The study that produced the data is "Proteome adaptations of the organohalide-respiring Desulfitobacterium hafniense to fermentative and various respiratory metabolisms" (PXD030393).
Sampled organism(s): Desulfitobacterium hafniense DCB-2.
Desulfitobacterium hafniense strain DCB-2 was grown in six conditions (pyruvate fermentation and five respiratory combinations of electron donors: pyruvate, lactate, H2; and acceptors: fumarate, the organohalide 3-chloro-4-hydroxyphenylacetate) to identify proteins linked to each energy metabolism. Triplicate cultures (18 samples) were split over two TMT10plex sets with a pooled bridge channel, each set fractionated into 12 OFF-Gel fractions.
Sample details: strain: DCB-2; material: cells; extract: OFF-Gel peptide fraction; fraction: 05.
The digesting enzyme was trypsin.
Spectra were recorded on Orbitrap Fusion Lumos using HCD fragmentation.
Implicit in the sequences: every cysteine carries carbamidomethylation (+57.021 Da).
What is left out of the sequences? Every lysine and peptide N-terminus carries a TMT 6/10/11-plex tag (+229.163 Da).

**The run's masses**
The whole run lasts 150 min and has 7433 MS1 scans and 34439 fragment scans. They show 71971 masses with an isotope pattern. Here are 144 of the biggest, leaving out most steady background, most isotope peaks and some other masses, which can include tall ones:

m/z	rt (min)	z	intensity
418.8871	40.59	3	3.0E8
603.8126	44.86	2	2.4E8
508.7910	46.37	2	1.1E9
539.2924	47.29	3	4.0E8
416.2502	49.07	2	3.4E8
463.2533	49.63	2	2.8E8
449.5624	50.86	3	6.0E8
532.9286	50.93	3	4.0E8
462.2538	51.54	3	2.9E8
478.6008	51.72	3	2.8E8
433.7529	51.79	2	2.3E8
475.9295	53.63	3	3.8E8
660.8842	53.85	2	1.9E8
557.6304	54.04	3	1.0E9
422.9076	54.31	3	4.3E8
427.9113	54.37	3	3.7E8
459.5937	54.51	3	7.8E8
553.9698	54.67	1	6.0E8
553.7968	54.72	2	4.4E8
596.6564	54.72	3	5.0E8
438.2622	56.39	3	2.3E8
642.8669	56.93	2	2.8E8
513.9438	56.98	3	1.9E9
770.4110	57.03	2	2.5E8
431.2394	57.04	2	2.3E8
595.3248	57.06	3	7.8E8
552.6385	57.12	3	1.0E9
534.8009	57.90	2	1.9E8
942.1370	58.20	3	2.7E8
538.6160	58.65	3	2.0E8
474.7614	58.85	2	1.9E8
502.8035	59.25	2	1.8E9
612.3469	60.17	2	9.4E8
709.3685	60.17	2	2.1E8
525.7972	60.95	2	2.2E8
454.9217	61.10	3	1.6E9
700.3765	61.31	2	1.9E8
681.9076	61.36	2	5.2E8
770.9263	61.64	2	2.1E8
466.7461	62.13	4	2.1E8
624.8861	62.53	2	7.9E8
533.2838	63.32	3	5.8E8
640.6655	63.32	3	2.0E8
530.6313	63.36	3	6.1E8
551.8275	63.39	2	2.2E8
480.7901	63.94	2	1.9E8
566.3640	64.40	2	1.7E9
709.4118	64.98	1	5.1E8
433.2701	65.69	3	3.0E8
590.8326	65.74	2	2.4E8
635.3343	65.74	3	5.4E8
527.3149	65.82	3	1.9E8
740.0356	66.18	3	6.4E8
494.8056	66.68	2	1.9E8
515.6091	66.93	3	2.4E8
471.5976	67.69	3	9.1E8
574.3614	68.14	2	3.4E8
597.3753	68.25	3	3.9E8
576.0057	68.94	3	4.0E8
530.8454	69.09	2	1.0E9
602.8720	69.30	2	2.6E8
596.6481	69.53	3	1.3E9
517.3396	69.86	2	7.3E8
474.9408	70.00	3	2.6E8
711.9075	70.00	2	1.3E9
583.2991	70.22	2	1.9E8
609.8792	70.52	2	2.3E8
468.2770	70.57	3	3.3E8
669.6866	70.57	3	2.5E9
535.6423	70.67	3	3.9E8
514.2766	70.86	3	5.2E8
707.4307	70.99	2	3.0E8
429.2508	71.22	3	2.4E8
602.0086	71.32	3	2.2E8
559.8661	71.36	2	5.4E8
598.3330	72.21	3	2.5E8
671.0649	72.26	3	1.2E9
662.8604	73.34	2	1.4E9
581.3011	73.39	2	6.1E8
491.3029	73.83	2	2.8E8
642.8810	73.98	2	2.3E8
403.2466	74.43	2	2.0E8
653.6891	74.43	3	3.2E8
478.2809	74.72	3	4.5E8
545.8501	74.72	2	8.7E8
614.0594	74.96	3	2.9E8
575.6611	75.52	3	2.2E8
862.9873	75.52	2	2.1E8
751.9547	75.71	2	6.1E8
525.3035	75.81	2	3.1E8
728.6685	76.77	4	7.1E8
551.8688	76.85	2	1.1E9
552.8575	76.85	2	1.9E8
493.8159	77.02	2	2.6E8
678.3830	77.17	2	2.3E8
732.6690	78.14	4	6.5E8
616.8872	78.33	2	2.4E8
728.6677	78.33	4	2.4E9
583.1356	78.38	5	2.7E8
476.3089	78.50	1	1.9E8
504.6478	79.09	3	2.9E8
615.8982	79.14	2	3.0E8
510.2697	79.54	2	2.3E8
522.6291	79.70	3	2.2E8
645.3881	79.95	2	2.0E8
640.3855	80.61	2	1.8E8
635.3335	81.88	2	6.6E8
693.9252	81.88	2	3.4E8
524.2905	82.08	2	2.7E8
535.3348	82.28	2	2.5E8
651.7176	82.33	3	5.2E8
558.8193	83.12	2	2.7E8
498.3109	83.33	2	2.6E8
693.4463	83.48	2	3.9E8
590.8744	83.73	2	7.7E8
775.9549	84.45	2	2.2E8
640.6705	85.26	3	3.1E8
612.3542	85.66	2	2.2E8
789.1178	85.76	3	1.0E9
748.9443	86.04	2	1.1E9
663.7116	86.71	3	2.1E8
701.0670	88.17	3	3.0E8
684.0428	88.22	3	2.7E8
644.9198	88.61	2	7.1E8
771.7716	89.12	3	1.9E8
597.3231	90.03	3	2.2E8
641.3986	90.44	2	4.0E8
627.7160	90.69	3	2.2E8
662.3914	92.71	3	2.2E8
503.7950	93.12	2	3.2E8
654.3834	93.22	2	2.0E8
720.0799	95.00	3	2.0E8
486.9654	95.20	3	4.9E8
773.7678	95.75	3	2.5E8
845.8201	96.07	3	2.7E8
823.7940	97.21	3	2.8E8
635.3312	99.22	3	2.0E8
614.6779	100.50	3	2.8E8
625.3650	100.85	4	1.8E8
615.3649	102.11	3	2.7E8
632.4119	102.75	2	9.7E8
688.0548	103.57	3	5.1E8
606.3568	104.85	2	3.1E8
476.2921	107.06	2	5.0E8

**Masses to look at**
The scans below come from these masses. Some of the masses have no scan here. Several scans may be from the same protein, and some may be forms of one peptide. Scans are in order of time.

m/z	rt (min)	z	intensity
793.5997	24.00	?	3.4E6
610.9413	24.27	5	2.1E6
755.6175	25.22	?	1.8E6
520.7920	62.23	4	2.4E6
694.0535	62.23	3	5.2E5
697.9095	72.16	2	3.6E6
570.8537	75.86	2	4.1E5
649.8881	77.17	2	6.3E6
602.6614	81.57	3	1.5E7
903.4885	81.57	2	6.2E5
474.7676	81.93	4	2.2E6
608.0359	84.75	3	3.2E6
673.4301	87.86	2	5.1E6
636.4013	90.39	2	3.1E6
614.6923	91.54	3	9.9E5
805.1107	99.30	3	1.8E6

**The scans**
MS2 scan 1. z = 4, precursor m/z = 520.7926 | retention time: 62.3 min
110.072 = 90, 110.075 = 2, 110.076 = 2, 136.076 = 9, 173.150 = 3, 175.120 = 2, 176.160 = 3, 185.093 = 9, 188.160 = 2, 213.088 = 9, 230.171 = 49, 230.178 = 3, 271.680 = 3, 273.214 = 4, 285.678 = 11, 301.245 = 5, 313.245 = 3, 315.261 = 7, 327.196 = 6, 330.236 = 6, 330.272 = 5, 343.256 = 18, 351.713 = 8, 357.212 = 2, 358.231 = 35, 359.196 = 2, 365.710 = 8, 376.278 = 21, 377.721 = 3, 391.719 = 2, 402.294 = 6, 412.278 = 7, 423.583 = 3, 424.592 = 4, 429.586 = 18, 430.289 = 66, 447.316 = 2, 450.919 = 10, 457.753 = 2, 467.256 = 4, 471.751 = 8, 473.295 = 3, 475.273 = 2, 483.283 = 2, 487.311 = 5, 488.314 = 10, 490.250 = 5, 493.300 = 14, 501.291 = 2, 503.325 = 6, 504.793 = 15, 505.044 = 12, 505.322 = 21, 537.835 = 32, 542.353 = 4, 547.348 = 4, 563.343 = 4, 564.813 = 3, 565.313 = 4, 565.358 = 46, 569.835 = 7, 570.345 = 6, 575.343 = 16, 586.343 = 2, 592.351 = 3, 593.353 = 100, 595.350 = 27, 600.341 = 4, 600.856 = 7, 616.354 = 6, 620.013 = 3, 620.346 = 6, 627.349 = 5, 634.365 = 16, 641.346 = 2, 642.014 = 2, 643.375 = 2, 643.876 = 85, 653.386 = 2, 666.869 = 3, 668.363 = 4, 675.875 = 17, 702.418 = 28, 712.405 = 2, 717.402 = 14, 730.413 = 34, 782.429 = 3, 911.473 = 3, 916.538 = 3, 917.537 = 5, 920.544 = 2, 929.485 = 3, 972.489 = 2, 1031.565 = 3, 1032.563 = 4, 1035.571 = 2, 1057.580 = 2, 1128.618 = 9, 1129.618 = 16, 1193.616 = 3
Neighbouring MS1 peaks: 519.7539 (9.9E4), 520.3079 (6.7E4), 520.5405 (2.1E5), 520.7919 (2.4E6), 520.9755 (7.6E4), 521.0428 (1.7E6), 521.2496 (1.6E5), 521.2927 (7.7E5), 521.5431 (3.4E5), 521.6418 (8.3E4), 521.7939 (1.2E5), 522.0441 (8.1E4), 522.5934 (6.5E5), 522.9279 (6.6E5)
Fragment matches: 110.072 -> imm(H) | 136.076 -> imm(Y) | 185.093 -> internal-PD-CO | 213.088 -> internal-PD | 230.171 -> tag ion | 315.261 -> a1+ | 343.256 -> b1+ | 365.710 -> b4++ | 376.278 -> y1+ | 402.294 -> a2+ | 412.278 -> b2-H2O+ | 430.289 -> b2+ | 450.919 -> y7+++ | 471.751 -> b6++ | 473.295 -> internal-DK | 487.311 -> y2-H2O+ | 504.793 -> precursor-CH4SO++++ | 505.044 -> precursor-CH4SO++++ isotope | 505.322 -> y2+ | 537.835 -> y5-CH4SO++ | 565.358 -> a3+ | 569.835 -> y5++ | 570.345 -> internal-PDK | 575.343 -> b3-H2O+ | 593.353 -> b3+ | 595.350 -> y6-CH4SO++ | 616.354 -> y3-H2O+ | 627.349 -> y6++ | 634.365 -> y3+ | 643.876 -> y7-CH4SO++ | 666.869 -> y7-H2O++ | 675.875 -> y7++ | 702.418 -> a4+ | 712.405 -> b4-H2O+ | 717.402 -> y4-CH4SO+ | 730.413 -> b4+
Sequence: LSYHPDKM(+15.99)EEK
Confidence: very high, 99%

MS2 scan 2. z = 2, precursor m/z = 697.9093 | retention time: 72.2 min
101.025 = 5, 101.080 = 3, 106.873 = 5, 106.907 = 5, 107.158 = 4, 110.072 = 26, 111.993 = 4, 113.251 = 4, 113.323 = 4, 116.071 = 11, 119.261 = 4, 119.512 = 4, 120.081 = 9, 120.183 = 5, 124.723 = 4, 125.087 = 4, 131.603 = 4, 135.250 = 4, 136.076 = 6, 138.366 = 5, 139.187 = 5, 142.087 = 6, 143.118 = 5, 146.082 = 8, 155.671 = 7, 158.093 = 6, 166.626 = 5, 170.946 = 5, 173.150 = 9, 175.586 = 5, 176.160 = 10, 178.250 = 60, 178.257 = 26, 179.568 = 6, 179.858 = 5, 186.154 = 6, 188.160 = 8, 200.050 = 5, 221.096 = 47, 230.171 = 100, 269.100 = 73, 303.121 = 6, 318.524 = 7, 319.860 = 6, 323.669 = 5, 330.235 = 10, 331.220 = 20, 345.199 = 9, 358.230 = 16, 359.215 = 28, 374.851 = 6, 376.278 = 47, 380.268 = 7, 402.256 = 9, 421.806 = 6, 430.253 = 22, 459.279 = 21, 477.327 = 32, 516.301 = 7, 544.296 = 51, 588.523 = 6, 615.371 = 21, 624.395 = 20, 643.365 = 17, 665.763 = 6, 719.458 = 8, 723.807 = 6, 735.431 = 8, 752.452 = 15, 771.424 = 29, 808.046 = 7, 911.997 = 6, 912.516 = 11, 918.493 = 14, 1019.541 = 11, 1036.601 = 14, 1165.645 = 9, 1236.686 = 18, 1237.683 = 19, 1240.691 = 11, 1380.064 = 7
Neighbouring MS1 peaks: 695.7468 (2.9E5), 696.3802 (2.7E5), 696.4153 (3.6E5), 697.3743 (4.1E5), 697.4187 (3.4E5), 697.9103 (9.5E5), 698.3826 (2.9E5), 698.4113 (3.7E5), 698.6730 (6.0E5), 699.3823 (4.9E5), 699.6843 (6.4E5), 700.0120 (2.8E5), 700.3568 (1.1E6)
Fragment matches: 120.081 -> imm(F) | 230.171 -> tag ion | 331.220 -> a1+ | 359.215 -> b1+ | 376.278 -> y1+ | 402.256 -> a2+ | 430.253 -> b2+ | 477.327 -> y2+ | 516.301 -> a3+ | 544.296 -> b3+ | 615.371 -> a4+ | 624.395 -> y3+ | 643.365 -> b4+ | 735.431 -> y4-NH3+ | 752.452 -> y4+ | 771.424 -> b5+ | 918.493 -> b6+ | 1019.541 -> b7+ | 1036.601 -> y7+
Sequence: EANVQFTK
Confidence: very high, 99%

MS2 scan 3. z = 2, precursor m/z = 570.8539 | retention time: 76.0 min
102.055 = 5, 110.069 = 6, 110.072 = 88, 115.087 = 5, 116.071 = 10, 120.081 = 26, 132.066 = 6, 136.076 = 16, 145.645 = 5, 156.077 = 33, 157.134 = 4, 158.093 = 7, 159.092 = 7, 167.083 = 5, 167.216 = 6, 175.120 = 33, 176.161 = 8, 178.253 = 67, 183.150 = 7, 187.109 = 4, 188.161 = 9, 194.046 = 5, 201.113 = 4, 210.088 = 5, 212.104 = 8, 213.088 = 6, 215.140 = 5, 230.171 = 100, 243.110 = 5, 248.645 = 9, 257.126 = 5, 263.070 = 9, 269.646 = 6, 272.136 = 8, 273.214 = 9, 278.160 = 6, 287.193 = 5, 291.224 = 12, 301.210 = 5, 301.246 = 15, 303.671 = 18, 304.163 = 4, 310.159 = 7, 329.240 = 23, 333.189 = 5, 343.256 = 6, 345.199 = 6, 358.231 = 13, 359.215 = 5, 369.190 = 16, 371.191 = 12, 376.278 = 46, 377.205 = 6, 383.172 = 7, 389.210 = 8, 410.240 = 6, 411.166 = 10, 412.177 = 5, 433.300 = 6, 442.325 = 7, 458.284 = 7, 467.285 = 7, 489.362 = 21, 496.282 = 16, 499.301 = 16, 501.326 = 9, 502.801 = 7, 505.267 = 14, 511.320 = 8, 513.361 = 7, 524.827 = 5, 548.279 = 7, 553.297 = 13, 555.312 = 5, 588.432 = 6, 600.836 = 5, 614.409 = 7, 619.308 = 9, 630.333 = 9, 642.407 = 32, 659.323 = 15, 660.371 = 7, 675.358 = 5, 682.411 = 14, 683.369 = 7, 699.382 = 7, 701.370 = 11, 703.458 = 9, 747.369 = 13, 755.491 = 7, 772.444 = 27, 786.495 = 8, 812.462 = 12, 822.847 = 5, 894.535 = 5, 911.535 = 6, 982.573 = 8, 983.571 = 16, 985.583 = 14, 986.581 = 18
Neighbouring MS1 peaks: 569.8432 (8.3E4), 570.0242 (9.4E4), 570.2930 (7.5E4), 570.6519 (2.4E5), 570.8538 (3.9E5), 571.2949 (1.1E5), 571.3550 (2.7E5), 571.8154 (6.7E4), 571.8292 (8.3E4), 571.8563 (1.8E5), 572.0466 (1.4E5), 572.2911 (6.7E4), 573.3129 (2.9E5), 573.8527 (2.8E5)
Fragment matches: 102.055 -> imm(E) | 158.093 -> y1-NH3+ | 175.120 -> y1+ | 230.171 -> tag ion | 272.136 -> y2-NH3+ | 301.246 -> a1+ | 329.240 -> b1+ | 369.190 -> y3-NH3+ | 442.325 -> b2+ | 499.301 -> y4+ | 513.361 -> b3+ | 614.409 -> a4+ | 642.407 -> b4+ | 699.382 -> y6+ | 755.491 -> b5+ | 812.462 -> y7+
Sequence: VIAEIPNR
Confidence: very high, 99%

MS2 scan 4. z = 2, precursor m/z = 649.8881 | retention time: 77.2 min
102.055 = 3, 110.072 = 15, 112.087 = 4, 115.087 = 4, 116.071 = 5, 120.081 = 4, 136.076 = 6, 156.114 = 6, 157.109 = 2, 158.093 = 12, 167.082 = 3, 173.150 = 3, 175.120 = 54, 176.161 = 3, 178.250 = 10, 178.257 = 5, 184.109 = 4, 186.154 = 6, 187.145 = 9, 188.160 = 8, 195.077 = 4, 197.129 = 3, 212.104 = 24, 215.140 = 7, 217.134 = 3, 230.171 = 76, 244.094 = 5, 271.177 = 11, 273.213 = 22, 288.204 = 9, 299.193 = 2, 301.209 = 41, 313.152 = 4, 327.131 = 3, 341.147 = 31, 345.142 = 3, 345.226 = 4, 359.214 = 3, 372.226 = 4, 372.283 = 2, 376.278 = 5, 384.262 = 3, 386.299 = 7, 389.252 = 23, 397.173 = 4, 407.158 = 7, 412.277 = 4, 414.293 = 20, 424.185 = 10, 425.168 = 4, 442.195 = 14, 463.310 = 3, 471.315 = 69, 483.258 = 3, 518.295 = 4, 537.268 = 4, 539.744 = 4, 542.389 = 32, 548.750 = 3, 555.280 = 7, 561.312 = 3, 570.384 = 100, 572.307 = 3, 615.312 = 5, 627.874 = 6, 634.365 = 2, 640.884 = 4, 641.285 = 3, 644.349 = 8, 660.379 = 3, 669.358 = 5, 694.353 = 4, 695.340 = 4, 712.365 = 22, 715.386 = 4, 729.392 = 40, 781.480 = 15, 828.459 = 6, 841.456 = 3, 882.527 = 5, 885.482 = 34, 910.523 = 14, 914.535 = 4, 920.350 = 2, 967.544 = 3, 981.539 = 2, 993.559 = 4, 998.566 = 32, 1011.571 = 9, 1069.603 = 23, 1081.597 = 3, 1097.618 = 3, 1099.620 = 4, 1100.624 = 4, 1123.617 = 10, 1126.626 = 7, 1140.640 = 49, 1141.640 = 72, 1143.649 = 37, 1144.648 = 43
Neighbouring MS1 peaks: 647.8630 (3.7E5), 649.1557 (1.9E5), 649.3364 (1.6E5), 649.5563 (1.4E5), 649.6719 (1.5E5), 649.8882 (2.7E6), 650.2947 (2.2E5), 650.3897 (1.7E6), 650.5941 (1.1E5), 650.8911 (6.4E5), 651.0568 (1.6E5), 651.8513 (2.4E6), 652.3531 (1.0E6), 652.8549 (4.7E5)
Fragment matches: 102.055 -> imm(E) | 112.087 -> imm(R-NH3) | 157.109 -> y1-H2O+ | 158.093 -> y1-NH3+ | 175.120 -> y1+ | 184.109 -> internal-PN-CO | 187.145 -> internal-TL-CO | 197.129 -> internal-VP | 212.104 -> internal-PN | 215.140 -> internal-TL | 230.171 -> tag ion | 244.094 -> internal-NE | 271.177 -> y2-NH3+ | 273.213 -> a1+ | 288.204 -> y2+ | 301.209 -> b1+ | 327.131 -> internal-NET-H2O | 341.147 -> internal-PNE | 345.142 -> internal-NET | 372.226 -> y3-NH3+ | 386.299 -> a2+ | 389.252 -> y3+ | 414.293 -> b2+ | 442.195 -> internal-PNET | 471.315 -> b3+ | 518.295 -> y4+ | 542.389 -> a4+ | 555.280 -> internal-PNETL | 570.384 -> b4+ | 615.312 -> y5-NH3+ | 640.884 -> precursor-H2O++ | 712.365 -> y6-NH3+ | 729.392 -> y6+ | 781.480 -> b6+ | 828.459 -> y7+ | 882.527 -> a7+ | 885.482 -> y8+ | 910.523 -> b7+ | 981.539 -> y9-NH3+ | 993.559 -> b8-H2O+ | 998.566 -> y9+ | 1011.571 -> b8+
Sequence: ALGVPNETLR
Confidence: very high, 99%

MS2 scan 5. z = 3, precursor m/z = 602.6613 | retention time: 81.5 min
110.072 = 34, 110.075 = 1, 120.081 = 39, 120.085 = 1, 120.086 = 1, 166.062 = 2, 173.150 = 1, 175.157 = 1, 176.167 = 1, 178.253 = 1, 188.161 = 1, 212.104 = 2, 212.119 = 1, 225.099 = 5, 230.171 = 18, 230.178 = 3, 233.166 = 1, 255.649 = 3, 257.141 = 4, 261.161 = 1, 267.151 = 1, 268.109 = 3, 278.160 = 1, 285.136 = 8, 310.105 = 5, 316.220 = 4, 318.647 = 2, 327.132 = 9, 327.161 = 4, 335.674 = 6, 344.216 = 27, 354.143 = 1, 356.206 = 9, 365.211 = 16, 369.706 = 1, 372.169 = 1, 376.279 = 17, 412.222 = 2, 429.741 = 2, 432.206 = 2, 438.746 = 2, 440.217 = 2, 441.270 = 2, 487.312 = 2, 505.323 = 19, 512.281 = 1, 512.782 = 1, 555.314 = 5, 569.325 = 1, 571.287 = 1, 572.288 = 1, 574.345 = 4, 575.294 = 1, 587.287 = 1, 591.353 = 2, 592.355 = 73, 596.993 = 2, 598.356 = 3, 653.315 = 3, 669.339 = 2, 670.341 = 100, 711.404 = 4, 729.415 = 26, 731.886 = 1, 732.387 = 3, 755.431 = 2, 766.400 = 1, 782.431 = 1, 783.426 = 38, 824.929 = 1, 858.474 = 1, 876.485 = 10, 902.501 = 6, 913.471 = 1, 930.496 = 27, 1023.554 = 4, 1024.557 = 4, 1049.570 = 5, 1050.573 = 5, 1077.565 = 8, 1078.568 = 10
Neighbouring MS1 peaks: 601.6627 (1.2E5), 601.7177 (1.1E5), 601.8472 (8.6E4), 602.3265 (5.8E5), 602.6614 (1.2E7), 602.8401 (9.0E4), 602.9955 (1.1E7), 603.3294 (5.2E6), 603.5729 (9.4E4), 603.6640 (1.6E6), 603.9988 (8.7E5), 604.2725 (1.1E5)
Fragment matches: 110.072 -> imm(H) | 120.081 -> imm(F) | 212.104 -> internal-PN | 225.099 -> internal-HS | 230.171 -> tag ion | 233.166 -> internal-IF-CO | 257.141 -> internal-FH-CO | 261.161 -> internal-IF | 285.136 -> internal-FH | 316.220 -> a1+ | 327.132 -> internal-PND | 344.216 -> b1+ | 354.143 -> internal-HSE | 356.206 -> y4-H2O++ | 365.211 -> y4++ | 372.169 -> internal-FHS | 376.279 -> y1+ | 429.741 -> y5-H2O++ | 432.206 -> internal-FFH | 438.746 -> y5++ | 440.217 -> internal-PNDI | 441.270 -> b2+ | 487.312 -> y2-H2O+ | 505.323 -> y2+ | 512.281 -> y6++ | 512.782 -> y6++ isotope | 555.314 -> b3+ | 574.345 -> y3-H2O+ | 587.287 -> internal-PNDIF | 592.355 -> y3+ | 596.993 -> precursor-NH3+++ | 653.315 -> b4-NH3+ | 670.341 -> b4+ | 711.404 -> y4-H2O+ | 729.415 -> y4+ | 731.886 -> y10++ | 755.431 -> a5+ | 766.400 -> b5-NH3+ | 783.426 -> b5+ | 858.474 -> y5-H2O+ | 876.485 -> y5+ | 902.501 -> a6+ | 913.471 -> b6-NH3+ | 930.496 -> b6+ | 1023.554 -> y6+ | 1024.557 -> y6+ isotope | 1049.570 -> a7+ | 1050.573 -> a7+ isotope | 1077.565 -> b7+ | 1078.568 -> b7+ isotope
Sequence: NPNDIFFHSEK
Confidence: very high, 99%

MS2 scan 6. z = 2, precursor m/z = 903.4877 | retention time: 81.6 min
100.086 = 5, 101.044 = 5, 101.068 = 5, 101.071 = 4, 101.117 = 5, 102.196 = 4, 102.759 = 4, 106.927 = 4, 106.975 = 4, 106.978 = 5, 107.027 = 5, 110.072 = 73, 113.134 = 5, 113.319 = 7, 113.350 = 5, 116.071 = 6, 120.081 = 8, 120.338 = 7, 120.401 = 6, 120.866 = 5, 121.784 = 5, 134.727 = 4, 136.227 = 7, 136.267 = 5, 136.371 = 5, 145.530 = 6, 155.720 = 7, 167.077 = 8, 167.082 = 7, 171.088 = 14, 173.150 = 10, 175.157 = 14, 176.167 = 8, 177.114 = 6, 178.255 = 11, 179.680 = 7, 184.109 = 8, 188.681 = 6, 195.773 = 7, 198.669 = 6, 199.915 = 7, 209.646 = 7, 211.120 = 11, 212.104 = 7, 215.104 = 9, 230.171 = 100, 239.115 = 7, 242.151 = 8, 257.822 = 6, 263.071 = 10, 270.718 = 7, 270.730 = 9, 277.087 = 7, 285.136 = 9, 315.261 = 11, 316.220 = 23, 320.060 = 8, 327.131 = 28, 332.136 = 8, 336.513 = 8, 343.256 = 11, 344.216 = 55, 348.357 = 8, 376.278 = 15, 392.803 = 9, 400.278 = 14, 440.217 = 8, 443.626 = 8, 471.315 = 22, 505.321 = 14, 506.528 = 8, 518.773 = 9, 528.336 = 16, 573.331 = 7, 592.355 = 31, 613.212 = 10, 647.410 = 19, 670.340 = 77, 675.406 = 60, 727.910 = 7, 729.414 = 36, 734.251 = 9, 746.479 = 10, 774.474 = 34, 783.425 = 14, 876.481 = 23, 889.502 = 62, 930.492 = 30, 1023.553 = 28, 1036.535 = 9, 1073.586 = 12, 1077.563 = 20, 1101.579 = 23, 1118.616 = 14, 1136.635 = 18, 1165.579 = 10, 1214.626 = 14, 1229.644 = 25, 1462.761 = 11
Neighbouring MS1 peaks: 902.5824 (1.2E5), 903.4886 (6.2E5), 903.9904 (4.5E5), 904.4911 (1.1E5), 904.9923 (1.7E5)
The same neutral mass as scan 5, in a different charge state and at about the same time. Recurring here: that scan's b6+, b7+, y1+, y2+, y3+, y4+, y5+ and y6+.
Fragment matches: 110.072 -> imm(H) | 120.081 -> imm(F) | 230.171 -> tag ion | 316.220 -> a1+ | 327.131 -> internal-PND | 344.216 -> b1+ | 376.278 -> y1+ | 440.217 -> internal-PNDI | 505.321 -> y2+ | 592.355 -> y3+ | 670.340 -> b4+ | 729.414 -> y4+ | 783.425 -> b5+ | 876.481 -> y5+ | 930.492 -> b6+ | 1023.553 -> y6+ | 1077.563 -> b7+ | 1136.635 -> y7+ | 1214.626 -> b8+ | 1462.761 -> y10+
Sequence: NPNDIFFHSEK
Confidence: very high, 99%

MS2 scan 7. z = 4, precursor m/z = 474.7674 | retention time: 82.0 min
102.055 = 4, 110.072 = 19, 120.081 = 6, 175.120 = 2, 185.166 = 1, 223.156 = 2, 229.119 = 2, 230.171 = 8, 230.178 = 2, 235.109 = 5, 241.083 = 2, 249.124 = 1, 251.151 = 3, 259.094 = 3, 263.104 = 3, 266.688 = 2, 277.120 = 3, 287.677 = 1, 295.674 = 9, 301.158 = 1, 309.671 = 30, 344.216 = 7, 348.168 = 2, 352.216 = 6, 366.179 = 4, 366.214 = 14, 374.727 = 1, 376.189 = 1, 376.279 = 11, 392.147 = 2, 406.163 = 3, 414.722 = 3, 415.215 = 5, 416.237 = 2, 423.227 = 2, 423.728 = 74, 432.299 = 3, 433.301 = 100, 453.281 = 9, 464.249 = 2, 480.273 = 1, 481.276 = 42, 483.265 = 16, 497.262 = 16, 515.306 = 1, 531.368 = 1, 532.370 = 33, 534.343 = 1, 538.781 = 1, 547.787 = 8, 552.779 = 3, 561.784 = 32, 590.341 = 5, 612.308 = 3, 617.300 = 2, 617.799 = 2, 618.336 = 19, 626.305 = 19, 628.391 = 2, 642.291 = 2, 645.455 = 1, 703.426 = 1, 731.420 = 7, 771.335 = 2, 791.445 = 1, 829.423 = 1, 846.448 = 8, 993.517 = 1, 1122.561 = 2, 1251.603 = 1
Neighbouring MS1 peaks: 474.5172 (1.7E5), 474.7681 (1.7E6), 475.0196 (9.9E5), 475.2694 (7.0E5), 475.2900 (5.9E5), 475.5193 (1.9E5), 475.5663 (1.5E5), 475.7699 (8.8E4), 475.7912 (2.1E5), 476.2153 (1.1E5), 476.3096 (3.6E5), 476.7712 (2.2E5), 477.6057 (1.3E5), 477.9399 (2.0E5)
Fragment matches: 102.055 -> imm(E) | 110.072 -> imm(H) | 120.081 -> imm(F) | 223.156 -> internal-HL-CO | 229.119 -> internal-LD | 230.171 -> tag ion | 235.109 -> internal-DF-CO | 241.083 -> internal-EE-H2O | 249.124 -> internal-FE-CO | 251.151 -> internal-HL | 259.094 -> internal-EE | 263.104 -> internal-DF | 266.688 -> y3++ | 277.120 -> internal-FE | 301.158 -> b3-NH3++ | 309.671 -> b3++ | 344.216 -> b1+ | 366.179 -> internal-HLD | 366.214 -> b4++ | 376.189 -> internal-LDF | 376.279 -> y1+ | 392.147 -> internal-DFE | 406.163 -> internal-FEE | 414.722 -> b5-H2O++ | 415.215 -> b5-NH3++ | 423.728 -> b5++ | 433.301 -> y2+ | 453.281 -> a2+ | 464.249 -> b2-NH3+ | 481.276 -> b2+ | 497.262 -> b6++ | 532.370 -> y3+ | 552.779 -> b7-H2O++ | 561.784 -> b7++ | 590.341 -> a3+ | 617.300 -> b8-H2O++ | 617.799 -> b8-NH3++ | 618.336 -> b3+ | 626.305 -> b8++ | 645.455 -> y4+ | 703.426 -> a4+ | 731.420 -> b4+ | 829.423 -> b5-NH3+ | 846.448 -> b5+ | 993.517 -> b6+ | 1122.561 -> b7+ | 1251.603 -> b8+
Sequence: NHHLDFEEIVGK
Confidence: very high, 99%

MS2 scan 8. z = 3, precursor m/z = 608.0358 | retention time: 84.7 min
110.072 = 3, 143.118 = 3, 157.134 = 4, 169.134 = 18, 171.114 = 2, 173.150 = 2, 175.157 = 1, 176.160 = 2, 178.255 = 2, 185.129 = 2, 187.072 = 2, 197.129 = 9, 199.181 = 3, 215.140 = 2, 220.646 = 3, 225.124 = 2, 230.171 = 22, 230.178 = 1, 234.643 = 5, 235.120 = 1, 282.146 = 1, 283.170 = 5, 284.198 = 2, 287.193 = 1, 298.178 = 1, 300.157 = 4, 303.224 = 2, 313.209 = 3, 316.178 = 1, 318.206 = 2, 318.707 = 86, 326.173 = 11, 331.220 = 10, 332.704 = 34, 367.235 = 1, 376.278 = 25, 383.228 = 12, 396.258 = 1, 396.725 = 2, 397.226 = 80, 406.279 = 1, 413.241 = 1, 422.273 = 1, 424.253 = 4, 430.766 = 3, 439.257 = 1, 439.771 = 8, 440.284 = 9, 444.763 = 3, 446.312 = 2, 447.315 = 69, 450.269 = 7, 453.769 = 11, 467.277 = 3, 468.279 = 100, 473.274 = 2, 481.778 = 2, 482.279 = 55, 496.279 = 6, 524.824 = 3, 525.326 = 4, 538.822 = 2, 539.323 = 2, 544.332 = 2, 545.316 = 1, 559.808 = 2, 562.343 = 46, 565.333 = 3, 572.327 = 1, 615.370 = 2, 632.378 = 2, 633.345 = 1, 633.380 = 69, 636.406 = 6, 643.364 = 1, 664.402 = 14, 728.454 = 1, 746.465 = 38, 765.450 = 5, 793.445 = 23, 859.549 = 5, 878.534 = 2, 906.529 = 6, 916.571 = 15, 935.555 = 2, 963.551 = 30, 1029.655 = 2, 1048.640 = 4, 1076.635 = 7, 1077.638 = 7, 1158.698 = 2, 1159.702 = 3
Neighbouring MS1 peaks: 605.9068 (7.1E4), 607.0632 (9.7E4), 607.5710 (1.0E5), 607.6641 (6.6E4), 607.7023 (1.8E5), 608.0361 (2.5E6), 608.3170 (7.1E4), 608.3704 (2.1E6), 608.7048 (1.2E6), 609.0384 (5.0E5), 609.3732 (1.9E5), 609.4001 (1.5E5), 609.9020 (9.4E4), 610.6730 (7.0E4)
Fragment matches: 110.072 -> imm(H) | 143.118 -> internal-IG-CO | 157.134 -> internal-IA-CO | 169.134 -> internal-PV-CO | 171.114 -> internal-IG | 185.129 -> internal-IA | 187.072 -> internal-AD | 197.129 -> internal-PV | 230.171 -> tag ion | 234.643 -> b2++ | 235.120 -> internal-HP | 282.146 -> internal-EIG-H2O | 283.170 -> b3++ | 284.198 -> internal-IGI | 300.157 -> internal-EIG | 303.224 -> a1+ | 326.173 -> internal-PVE | 331.220 -> b1+ | 332.704 -> b4++ | 376.278 -> y1+ | 397.226 -> b5++ | 413.241 -> internal-EIGI | 439.257 -> internal-PVEI | 440.284 -> a2+ | 444.763 -> b6-H2O++ | 447.315 -> y2+ | 450.269 -> b2-H2O+ | 453.769 -> b6++ | 468.279 -> b2+ | 473.274 -> b7-H2O++ | 482.279 -> b7++ | 496.279 -> internal-PVEIG | 538.822 -> b8++ | 544.332 -> y3-H2O+ | 545.316 -> y3-NH3+ | 562.343 -> y3+ | 565.333 -> b3+ | 615.370 -> y4-H2O+ | 633.380 -> y4+ | 636.406 -> a4+ | 664.402 -> b4+ | 728.454 -> y5-H2O+ | 746.465 -> y5+ | 765.450 -> a5+ | 793.445 -> b5+ | 859.549 -> y6+ | 878.534 -> a6+ | 906.529 -> b6+ | 916.571 -> y7+ | 935.555 -> a7+ | 963.551 -> b7+ | 1029.655 -> y8+ | 1048.640 -> a8+ | 1076.635 -> b8+ | 1077.638 -> b8+ isotope | 1158.698 -> y9+ | 1159.702 -> y9+ isotope
Sequence: THPVEIGIIADAK
Confidence: very high, 99%

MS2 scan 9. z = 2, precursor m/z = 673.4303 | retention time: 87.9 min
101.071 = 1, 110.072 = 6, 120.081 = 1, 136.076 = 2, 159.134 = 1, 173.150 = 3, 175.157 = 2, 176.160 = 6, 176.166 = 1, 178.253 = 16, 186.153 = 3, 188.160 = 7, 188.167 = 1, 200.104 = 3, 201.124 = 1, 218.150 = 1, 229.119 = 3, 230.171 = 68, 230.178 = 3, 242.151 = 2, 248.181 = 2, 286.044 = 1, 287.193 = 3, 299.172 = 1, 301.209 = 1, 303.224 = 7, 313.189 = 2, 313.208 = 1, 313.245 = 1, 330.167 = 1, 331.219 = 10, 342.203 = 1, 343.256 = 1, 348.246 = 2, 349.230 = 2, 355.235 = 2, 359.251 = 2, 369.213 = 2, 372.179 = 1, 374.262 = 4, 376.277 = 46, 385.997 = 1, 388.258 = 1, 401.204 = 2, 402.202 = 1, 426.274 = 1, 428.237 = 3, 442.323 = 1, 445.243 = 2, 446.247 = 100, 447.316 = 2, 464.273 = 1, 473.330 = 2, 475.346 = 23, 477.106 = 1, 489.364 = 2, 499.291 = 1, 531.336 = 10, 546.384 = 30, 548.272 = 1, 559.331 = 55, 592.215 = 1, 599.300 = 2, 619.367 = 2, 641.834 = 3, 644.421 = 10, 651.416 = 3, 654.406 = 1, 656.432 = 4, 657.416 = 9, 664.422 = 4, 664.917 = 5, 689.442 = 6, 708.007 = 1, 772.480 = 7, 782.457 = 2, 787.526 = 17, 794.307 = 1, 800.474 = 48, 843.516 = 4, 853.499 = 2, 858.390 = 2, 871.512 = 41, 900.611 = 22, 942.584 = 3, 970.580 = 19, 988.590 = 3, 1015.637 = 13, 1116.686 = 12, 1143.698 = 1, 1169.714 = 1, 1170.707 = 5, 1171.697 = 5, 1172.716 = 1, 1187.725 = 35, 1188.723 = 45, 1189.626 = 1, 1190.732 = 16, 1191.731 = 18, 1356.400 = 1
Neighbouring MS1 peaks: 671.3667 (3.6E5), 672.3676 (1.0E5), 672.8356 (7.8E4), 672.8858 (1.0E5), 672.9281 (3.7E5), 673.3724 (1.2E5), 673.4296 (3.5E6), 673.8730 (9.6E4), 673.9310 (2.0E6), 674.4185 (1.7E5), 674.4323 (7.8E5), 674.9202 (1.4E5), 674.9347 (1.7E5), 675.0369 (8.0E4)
Fragment matches: 101.071 -> imm(Q) | 200.104 -> internal-QA | 201.124 -> internal-DL-CO | 229.119 -> internal-DL | 230.171 -> tag ion | 242.151 -> internal-IQ | 299.172 -> internal-QAV | 303.224 -> a1+ | 313.189 -> internal-IQA | 331.219 -> b1+ | 342.203 -> internal-DLI | 355.235 -> internal-LIQ | 359.251 -> y1-NH3+ | 376.277 -> y1+ | 426.274 -> internal-LIQA | 428.237 -> b2-H2O+ | 446.247 -> b2+ | 475.346 -> y2+ | 531.336 -> a3+ | 546.384 -> y3+ | 559.331 -> b3+ | 654.406 -> b4-H2O+ | 656.432 -> y4-H2O+ | 657.416 -> y4-NH3+ | 664.422 -> precursor-H2O++ | 664.917 -> precursor-NH3++ | 772.480 -> a5+ | 782.457 -> b5-H2O+ | 787.526 -> y5+ | 800.474 -> b5+ | 843.516 -> a6+ | 853.499 -> b6-H2O+ | 871.512 -> b6+ | 900.611 -> y6+ | 942.584 -> a7+ | 970.580 -> b7+ | 1015.637 -> y7+
Sequence: TDLIQAVK
Confidence: very high, 99%

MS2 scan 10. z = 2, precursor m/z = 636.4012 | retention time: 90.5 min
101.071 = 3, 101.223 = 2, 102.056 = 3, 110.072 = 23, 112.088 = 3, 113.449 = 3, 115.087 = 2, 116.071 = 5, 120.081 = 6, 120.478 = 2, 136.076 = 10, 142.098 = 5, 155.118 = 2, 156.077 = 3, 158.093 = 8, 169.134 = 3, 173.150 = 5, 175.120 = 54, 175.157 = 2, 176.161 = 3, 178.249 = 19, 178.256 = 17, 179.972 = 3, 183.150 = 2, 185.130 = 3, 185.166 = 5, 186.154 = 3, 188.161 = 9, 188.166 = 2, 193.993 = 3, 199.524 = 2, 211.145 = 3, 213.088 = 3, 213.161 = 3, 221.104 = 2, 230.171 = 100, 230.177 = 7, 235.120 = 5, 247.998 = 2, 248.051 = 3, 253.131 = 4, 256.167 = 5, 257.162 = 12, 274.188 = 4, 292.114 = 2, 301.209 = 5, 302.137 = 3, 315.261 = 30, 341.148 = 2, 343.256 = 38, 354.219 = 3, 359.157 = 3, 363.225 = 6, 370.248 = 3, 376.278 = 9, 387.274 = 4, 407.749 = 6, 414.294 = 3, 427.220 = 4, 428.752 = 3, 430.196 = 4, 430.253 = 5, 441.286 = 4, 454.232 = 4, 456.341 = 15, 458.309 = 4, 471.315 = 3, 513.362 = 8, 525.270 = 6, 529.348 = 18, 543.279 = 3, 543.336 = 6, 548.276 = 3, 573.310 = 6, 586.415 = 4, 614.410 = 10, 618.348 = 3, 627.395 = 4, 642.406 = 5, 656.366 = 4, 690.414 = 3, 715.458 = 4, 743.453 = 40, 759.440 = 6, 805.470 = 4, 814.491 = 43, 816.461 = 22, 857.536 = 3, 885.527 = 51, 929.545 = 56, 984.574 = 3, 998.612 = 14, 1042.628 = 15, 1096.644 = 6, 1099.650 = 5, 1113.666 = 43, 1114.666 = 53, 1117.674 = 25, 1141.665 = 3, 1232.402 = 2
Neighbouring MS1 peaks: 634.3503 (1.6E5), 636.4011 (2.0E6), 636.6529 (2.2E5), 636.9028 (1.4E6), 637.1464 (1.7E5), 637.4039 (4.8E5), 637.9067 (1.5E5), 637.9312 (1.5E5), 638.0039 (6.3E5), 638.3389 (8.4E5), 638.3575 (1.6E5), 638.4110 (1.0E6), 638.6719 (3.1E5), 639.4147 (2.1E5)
Fragment matches: 102.056 -> imm(E) | 112.088 -> imm(R-NH3) | 158.093 -> y1-NH3+ | 175.120 -> y1+ | 185.130 -> internal-AL | 185.166 -> internal-LV-CO | 213.161 -> internal-LV | 230.171 -> tag ion | 256.167 -> internal-AAL | 257.162 -> y2-NH3+ | 274.188 -> y2+ | 302.137 -> internal-TEA | 315.261 -> a1+ | 343.256 -> b1+ | 359.157 -> internal-GTEA | 370.248 -> y3-NH3+ | 387.274 -> y3+ | 441.286 -> y4-NH3+ | 456.341 -> b2+ | 458.309 -> y4+ | 513.362 -> b3+ | 529.348 -> y5+ | 586.415 -> a4+ | 614.410 -> b4+ | 627.395 -> precursor-H2O++ | 715.458 -> a5+ | 743.453 -> b5+ | 759.440 -> y7+ | 814.491 -> b6+ | 816.461 -> y8+ | 857.536 -> a7+ | 885.527 -> b7+ | 929.545 -> y9+ | 998.612 -> b8+
Sequence: ILGTEAALVR
Confidence: very high, 99%

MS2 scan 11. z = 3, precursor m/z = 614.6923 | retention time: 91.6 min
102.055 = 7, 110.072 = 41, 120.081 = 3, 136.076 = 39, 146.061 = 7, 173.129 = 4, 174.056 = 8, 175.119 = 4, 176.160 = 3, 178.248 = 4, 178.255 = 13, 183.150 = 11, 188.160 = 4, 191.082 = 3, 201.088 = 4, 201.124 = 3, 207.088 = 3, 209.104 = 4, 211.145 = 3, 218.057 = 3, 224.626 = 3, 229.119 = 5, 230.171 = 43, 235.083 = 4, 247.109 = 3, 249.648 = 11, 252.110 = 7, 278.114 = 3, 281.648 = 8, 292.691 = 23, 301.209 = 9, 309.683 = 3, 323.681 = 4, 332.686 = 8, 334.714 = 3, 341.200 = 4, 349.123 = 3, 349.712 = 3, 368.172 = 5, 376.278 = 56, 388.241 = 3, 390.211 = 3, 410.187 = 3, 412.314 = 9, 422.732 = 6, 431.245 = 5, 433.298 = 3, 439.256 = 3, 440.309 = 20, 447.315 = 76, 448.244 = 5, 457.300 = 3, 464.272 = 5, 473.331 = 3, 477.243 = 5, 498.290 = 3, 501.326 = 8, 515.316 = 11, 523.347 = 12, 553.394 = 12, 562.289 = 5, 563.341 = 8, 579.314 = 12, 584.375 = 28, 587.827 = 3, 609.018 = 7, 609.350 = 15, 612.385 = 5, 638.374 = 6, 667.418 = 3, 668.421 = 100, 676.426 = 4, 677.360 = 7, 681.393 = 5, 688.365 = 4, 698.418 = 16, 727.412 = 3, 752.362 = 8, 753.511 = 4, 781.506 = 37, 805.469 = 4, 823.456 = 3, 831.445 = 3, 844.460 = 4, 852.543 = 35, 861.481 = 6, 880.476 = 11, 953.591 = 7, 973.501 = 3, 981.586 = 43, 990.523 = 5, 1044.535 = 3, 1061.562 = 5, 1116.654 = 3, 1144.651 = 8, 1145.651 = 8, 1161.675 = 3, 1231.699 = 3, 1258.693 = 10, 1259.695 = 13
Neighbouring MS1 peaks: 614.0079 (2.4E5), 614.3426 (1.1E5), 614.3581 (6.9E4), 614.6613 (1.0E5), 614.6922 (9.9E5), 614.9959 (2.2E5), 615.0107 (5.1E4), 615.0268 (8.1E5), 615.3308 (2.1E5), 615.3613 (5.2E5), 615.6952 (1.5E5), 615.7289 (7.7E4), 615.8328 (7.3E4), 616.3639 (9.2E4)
Fragment matches: 102.055 -> imm(E) | 110.072 -> imm(H) | 136.076 -> imm(Y) | 201.088 -> internal-AE | 201.124 -> internal-LD-CO | 209.104 -> internal-HA | 229.119 -> internal-LD | 230.171 -> tag ion | 252.110 -> internal-NH | 278.114 -> internal-YN | 292.691 -> y3++ | 341.200 -> y4-NH3++ | 349.712 -> y4++ | 376.278 -> y1+ | 412.314 -> a2+ | 422.732 -> y5-NH3++ | 431.245 -> y5++ | 440.309 -> b2+ | 447.315 -> y2+ | 553.394 -> b3+ | 579.314 -> y8-NH3++ | 584.375 -> y3+ | 587.827 -> y8++ | 609.018 -> precursor-NH3+++ | 668.421 -> b4+ | 681.393 -> y4-NH3+ | 698.418 -> y4+ | 753.511 -> a5+ | 781.506 -> b5+ | 844.460 -> y5-NH3+ | 852.543 -> b6+ | 861.481 -> y5+ | 953.591 -> a7+ | 973.501 -> y6-NH3+ | 981.586 -> b7+ | 990.523 -> y6+ | 1044.535 -> y7-NH3+ | 1061.562 -> y7+ | 1116.654 -> a8+ | 1144.651 -> b8+ | 1145.651 -> b8+ isotope | 1258.693 -> b9+ | 1259.695 -> b9+ isotope
Sequence: PILDIAEYNHAK
Confidence: very high, 99%

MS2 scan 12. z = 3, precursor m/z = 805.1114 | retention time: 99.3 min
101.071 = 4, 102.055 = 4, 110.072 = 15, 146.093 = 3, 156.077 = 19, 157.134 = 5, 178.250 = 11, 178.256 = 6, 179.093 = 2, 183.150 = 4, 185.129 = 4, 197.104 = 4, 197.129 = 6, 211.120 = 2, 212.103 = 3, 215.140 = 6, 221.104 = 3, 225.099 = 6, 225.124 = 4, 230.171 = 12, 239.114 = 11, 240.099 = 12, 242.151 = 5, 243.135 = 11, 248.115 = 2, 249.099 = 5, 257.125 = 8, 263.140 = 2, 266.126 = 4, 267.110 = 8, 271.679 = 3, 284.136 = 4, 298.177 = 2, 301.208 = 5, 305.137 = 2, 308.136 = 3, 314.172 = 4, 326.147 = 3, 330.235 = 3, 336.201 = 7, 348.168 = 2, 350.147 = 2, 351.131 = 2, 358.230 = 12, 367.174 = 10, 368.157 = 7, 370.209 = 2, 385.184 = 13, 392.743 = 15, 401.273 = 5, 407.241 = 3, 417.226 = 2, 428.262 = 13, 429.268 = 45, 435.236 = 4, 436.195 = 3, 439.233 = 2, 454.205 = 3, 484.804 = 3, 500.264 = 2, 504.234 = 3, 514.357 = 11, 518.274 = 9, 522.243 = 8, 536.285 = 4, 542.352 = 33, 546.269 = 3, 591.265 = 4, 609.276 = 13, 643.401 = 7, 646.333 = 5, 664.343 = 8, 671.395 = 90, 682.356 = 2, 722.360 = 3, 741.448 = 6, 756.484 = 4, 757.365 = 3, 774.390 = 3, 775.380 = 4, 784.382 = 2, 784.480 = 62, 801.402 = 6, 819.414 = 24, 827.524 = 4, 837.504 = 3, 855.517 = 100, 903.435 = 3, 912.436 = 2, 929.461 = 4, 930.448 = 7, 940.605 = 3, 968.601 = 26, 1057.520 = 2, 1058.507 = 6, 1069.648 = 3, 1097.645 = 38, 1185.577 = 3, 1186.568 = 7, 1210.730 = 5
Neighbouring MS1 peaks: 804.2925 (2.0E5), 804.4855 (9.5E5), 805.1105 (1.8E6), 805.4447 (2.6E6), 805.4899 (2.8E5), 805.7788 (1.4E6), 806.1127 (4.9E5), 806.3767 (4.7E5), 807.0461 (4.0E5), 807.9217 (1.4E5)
Fragment matches: 101.071 -> imm(Q) | 102.055 -> imm(E) | 110.072 -> imm(H) | 156.077 -> y1+ | 157.134 -> internal-AI-CO | 185.129 -> internal-AI | 197.104 -> internal-SH-CO | 211.120 -> internal-HT-CO | 215.140 -> internal-IE-CO | 221.104 -> internal-HT-H2O | 225.099 -> internal-SH | 225.124 -> internal-IE-H2O | 230.171 -> tag ion | 239.114 -> internal-HT | 242.151 -> internal-IQ | 243.135 -> internal-IE | 257.125 -> internal-QQ | 266.126 -> y2-H2O+ | 267.110 -> y2-NH3+ | 284.136 -> y2+ | 298.177 -> internal-PLS | 308.136 -> internal-SHT-H2O | 314.172 -> internal-AIE | 326.147 -> internal-SHT | 330.235 -> a1+ | 358.230 -> b1+ | 367.174 -> y3-H2O+ | 368.157 -> y3-NH3+ | 370.209 -> internal-IQQ | 385.184 -> y3+ | 401.273 -> a2+ | 429.268 -> b2+ | 435.236 -> internal-PLSH | 439.233 -> internal-LSHT | 454.205 -> internal-SHTQ | 504.234 -> y4-H2O+ | 514.357 -> a3+ | 522.243 -> y4+ | 536.285 -> internal-PLSHT | 542.352 -> b3+ | 591.265 -> y5-H2O+ | 609.276 -> y5+ | 643.401 -> a4+ | 664.343 -> internal-PLSHTQ | 671.395 -> b4+ | 722.360 -> y6+ | 756.484 -> a5+ | 784.480 -> b5+ | 801.402 -> y7-H2O+ | 819.414 -> y7+ | 827.524 -> a6+ | 837.504 -> b6-H2O+ | 855.517 -> b6+ | 929.461 -> y8-H2O+ | 930.448 -> y8-NH3+ | 940.605 -> a7+ | 968.601 -> b7+ | 1057.520 -> y9-H2O+ | 1058.507 -> y9-NH3+ | 1069.648 -> a8+ | 1097.645 -> b8+ | 1185.577 -> y10-H2O+ | 1186.568 -> y10-NH3+ | 1210.730 -> b9+
Sequence: QAIELALEIQQQPLSHTQH
Confidence: very high, 99%

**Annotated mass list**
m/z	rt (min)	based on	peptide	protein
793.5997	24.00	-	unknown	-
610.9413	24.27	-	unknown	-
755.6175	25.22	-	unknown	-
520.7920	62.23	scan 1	LSYHPDKM(+15.99)EEK	Phosphatidylglycerol lysyltransferase C-terminal domain-containing protein (B8FTH7)
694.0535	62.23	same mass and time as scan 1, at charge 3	LSYHPDKM(+15.99)EEK	Phosphatidylglycerol lysyltransferase C-terminal domain-containing protein (B8FTH7)
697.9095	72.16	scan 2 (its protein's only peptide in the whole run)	EANVQFTK	UvrB/UvrC protein (B8G1T1) (rests on one peptide)
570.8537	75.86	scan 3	VIAEIPNR	Uroporphyrinogen decarboxylase (URO-D) domain-containing protein (B8FQP8)
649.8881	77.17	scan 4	ALGVPNETLR	Carboxymuconolactone decarboxylase (B8FPI6)
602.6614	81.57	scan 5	NPNDIFFHSEK	Abortive phage infection protein C-terminal domain-containing protein (B8FXD1)
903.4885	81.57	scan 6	NPNDIFFHSEK	Abortive phage infection protein C-terminal domain-containing protein (B8FXD1)
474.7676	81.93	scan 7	NHHLDFEEIVGK	Abortive phage infection protein C-terminal domain-containing protein (B8FXD1)
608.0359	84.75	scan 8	THPVEIGIIADAK	Sulfoacetaldehyde acetyltransferase (B8FXN4)
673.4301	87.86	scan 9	TDLIQAVK	Aluminium resistance family protein (B8FWD7)
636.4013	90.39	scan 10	ILGTEAALVR	Aluminium resistance family protein (B8FWD7)
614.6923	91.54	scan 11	PILDIAEYNHAK	Aluminium resistance family protein (B8FWD7)
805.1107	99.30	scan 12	QAIELALEIQQQPLSHTQH	Carboxymuconolactone decarboxylase (B8FPI6)

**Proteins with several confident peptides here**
- Scans 4 and 12: 2 peptides of Carboxymuconolactone decarboxylase (Dhaf_3400, B8FPI6). These scans cover residues 34-62 of its 102 residues.
- Scans 5, 6 and 7: 2 peptides of Abortive phage infection protein C-terminal domain-containing protein (Dhaf_2826, B8FXD1). These scans cover residues 612-634 of its 659 residues.
- Scans 9, 10 and 11: 3 peptides of Aluminium resistance family protein (Dhaf_2723, B8FWD7). These scans cover residues 27-38, 76-85 and 319-326 of its 420 residues.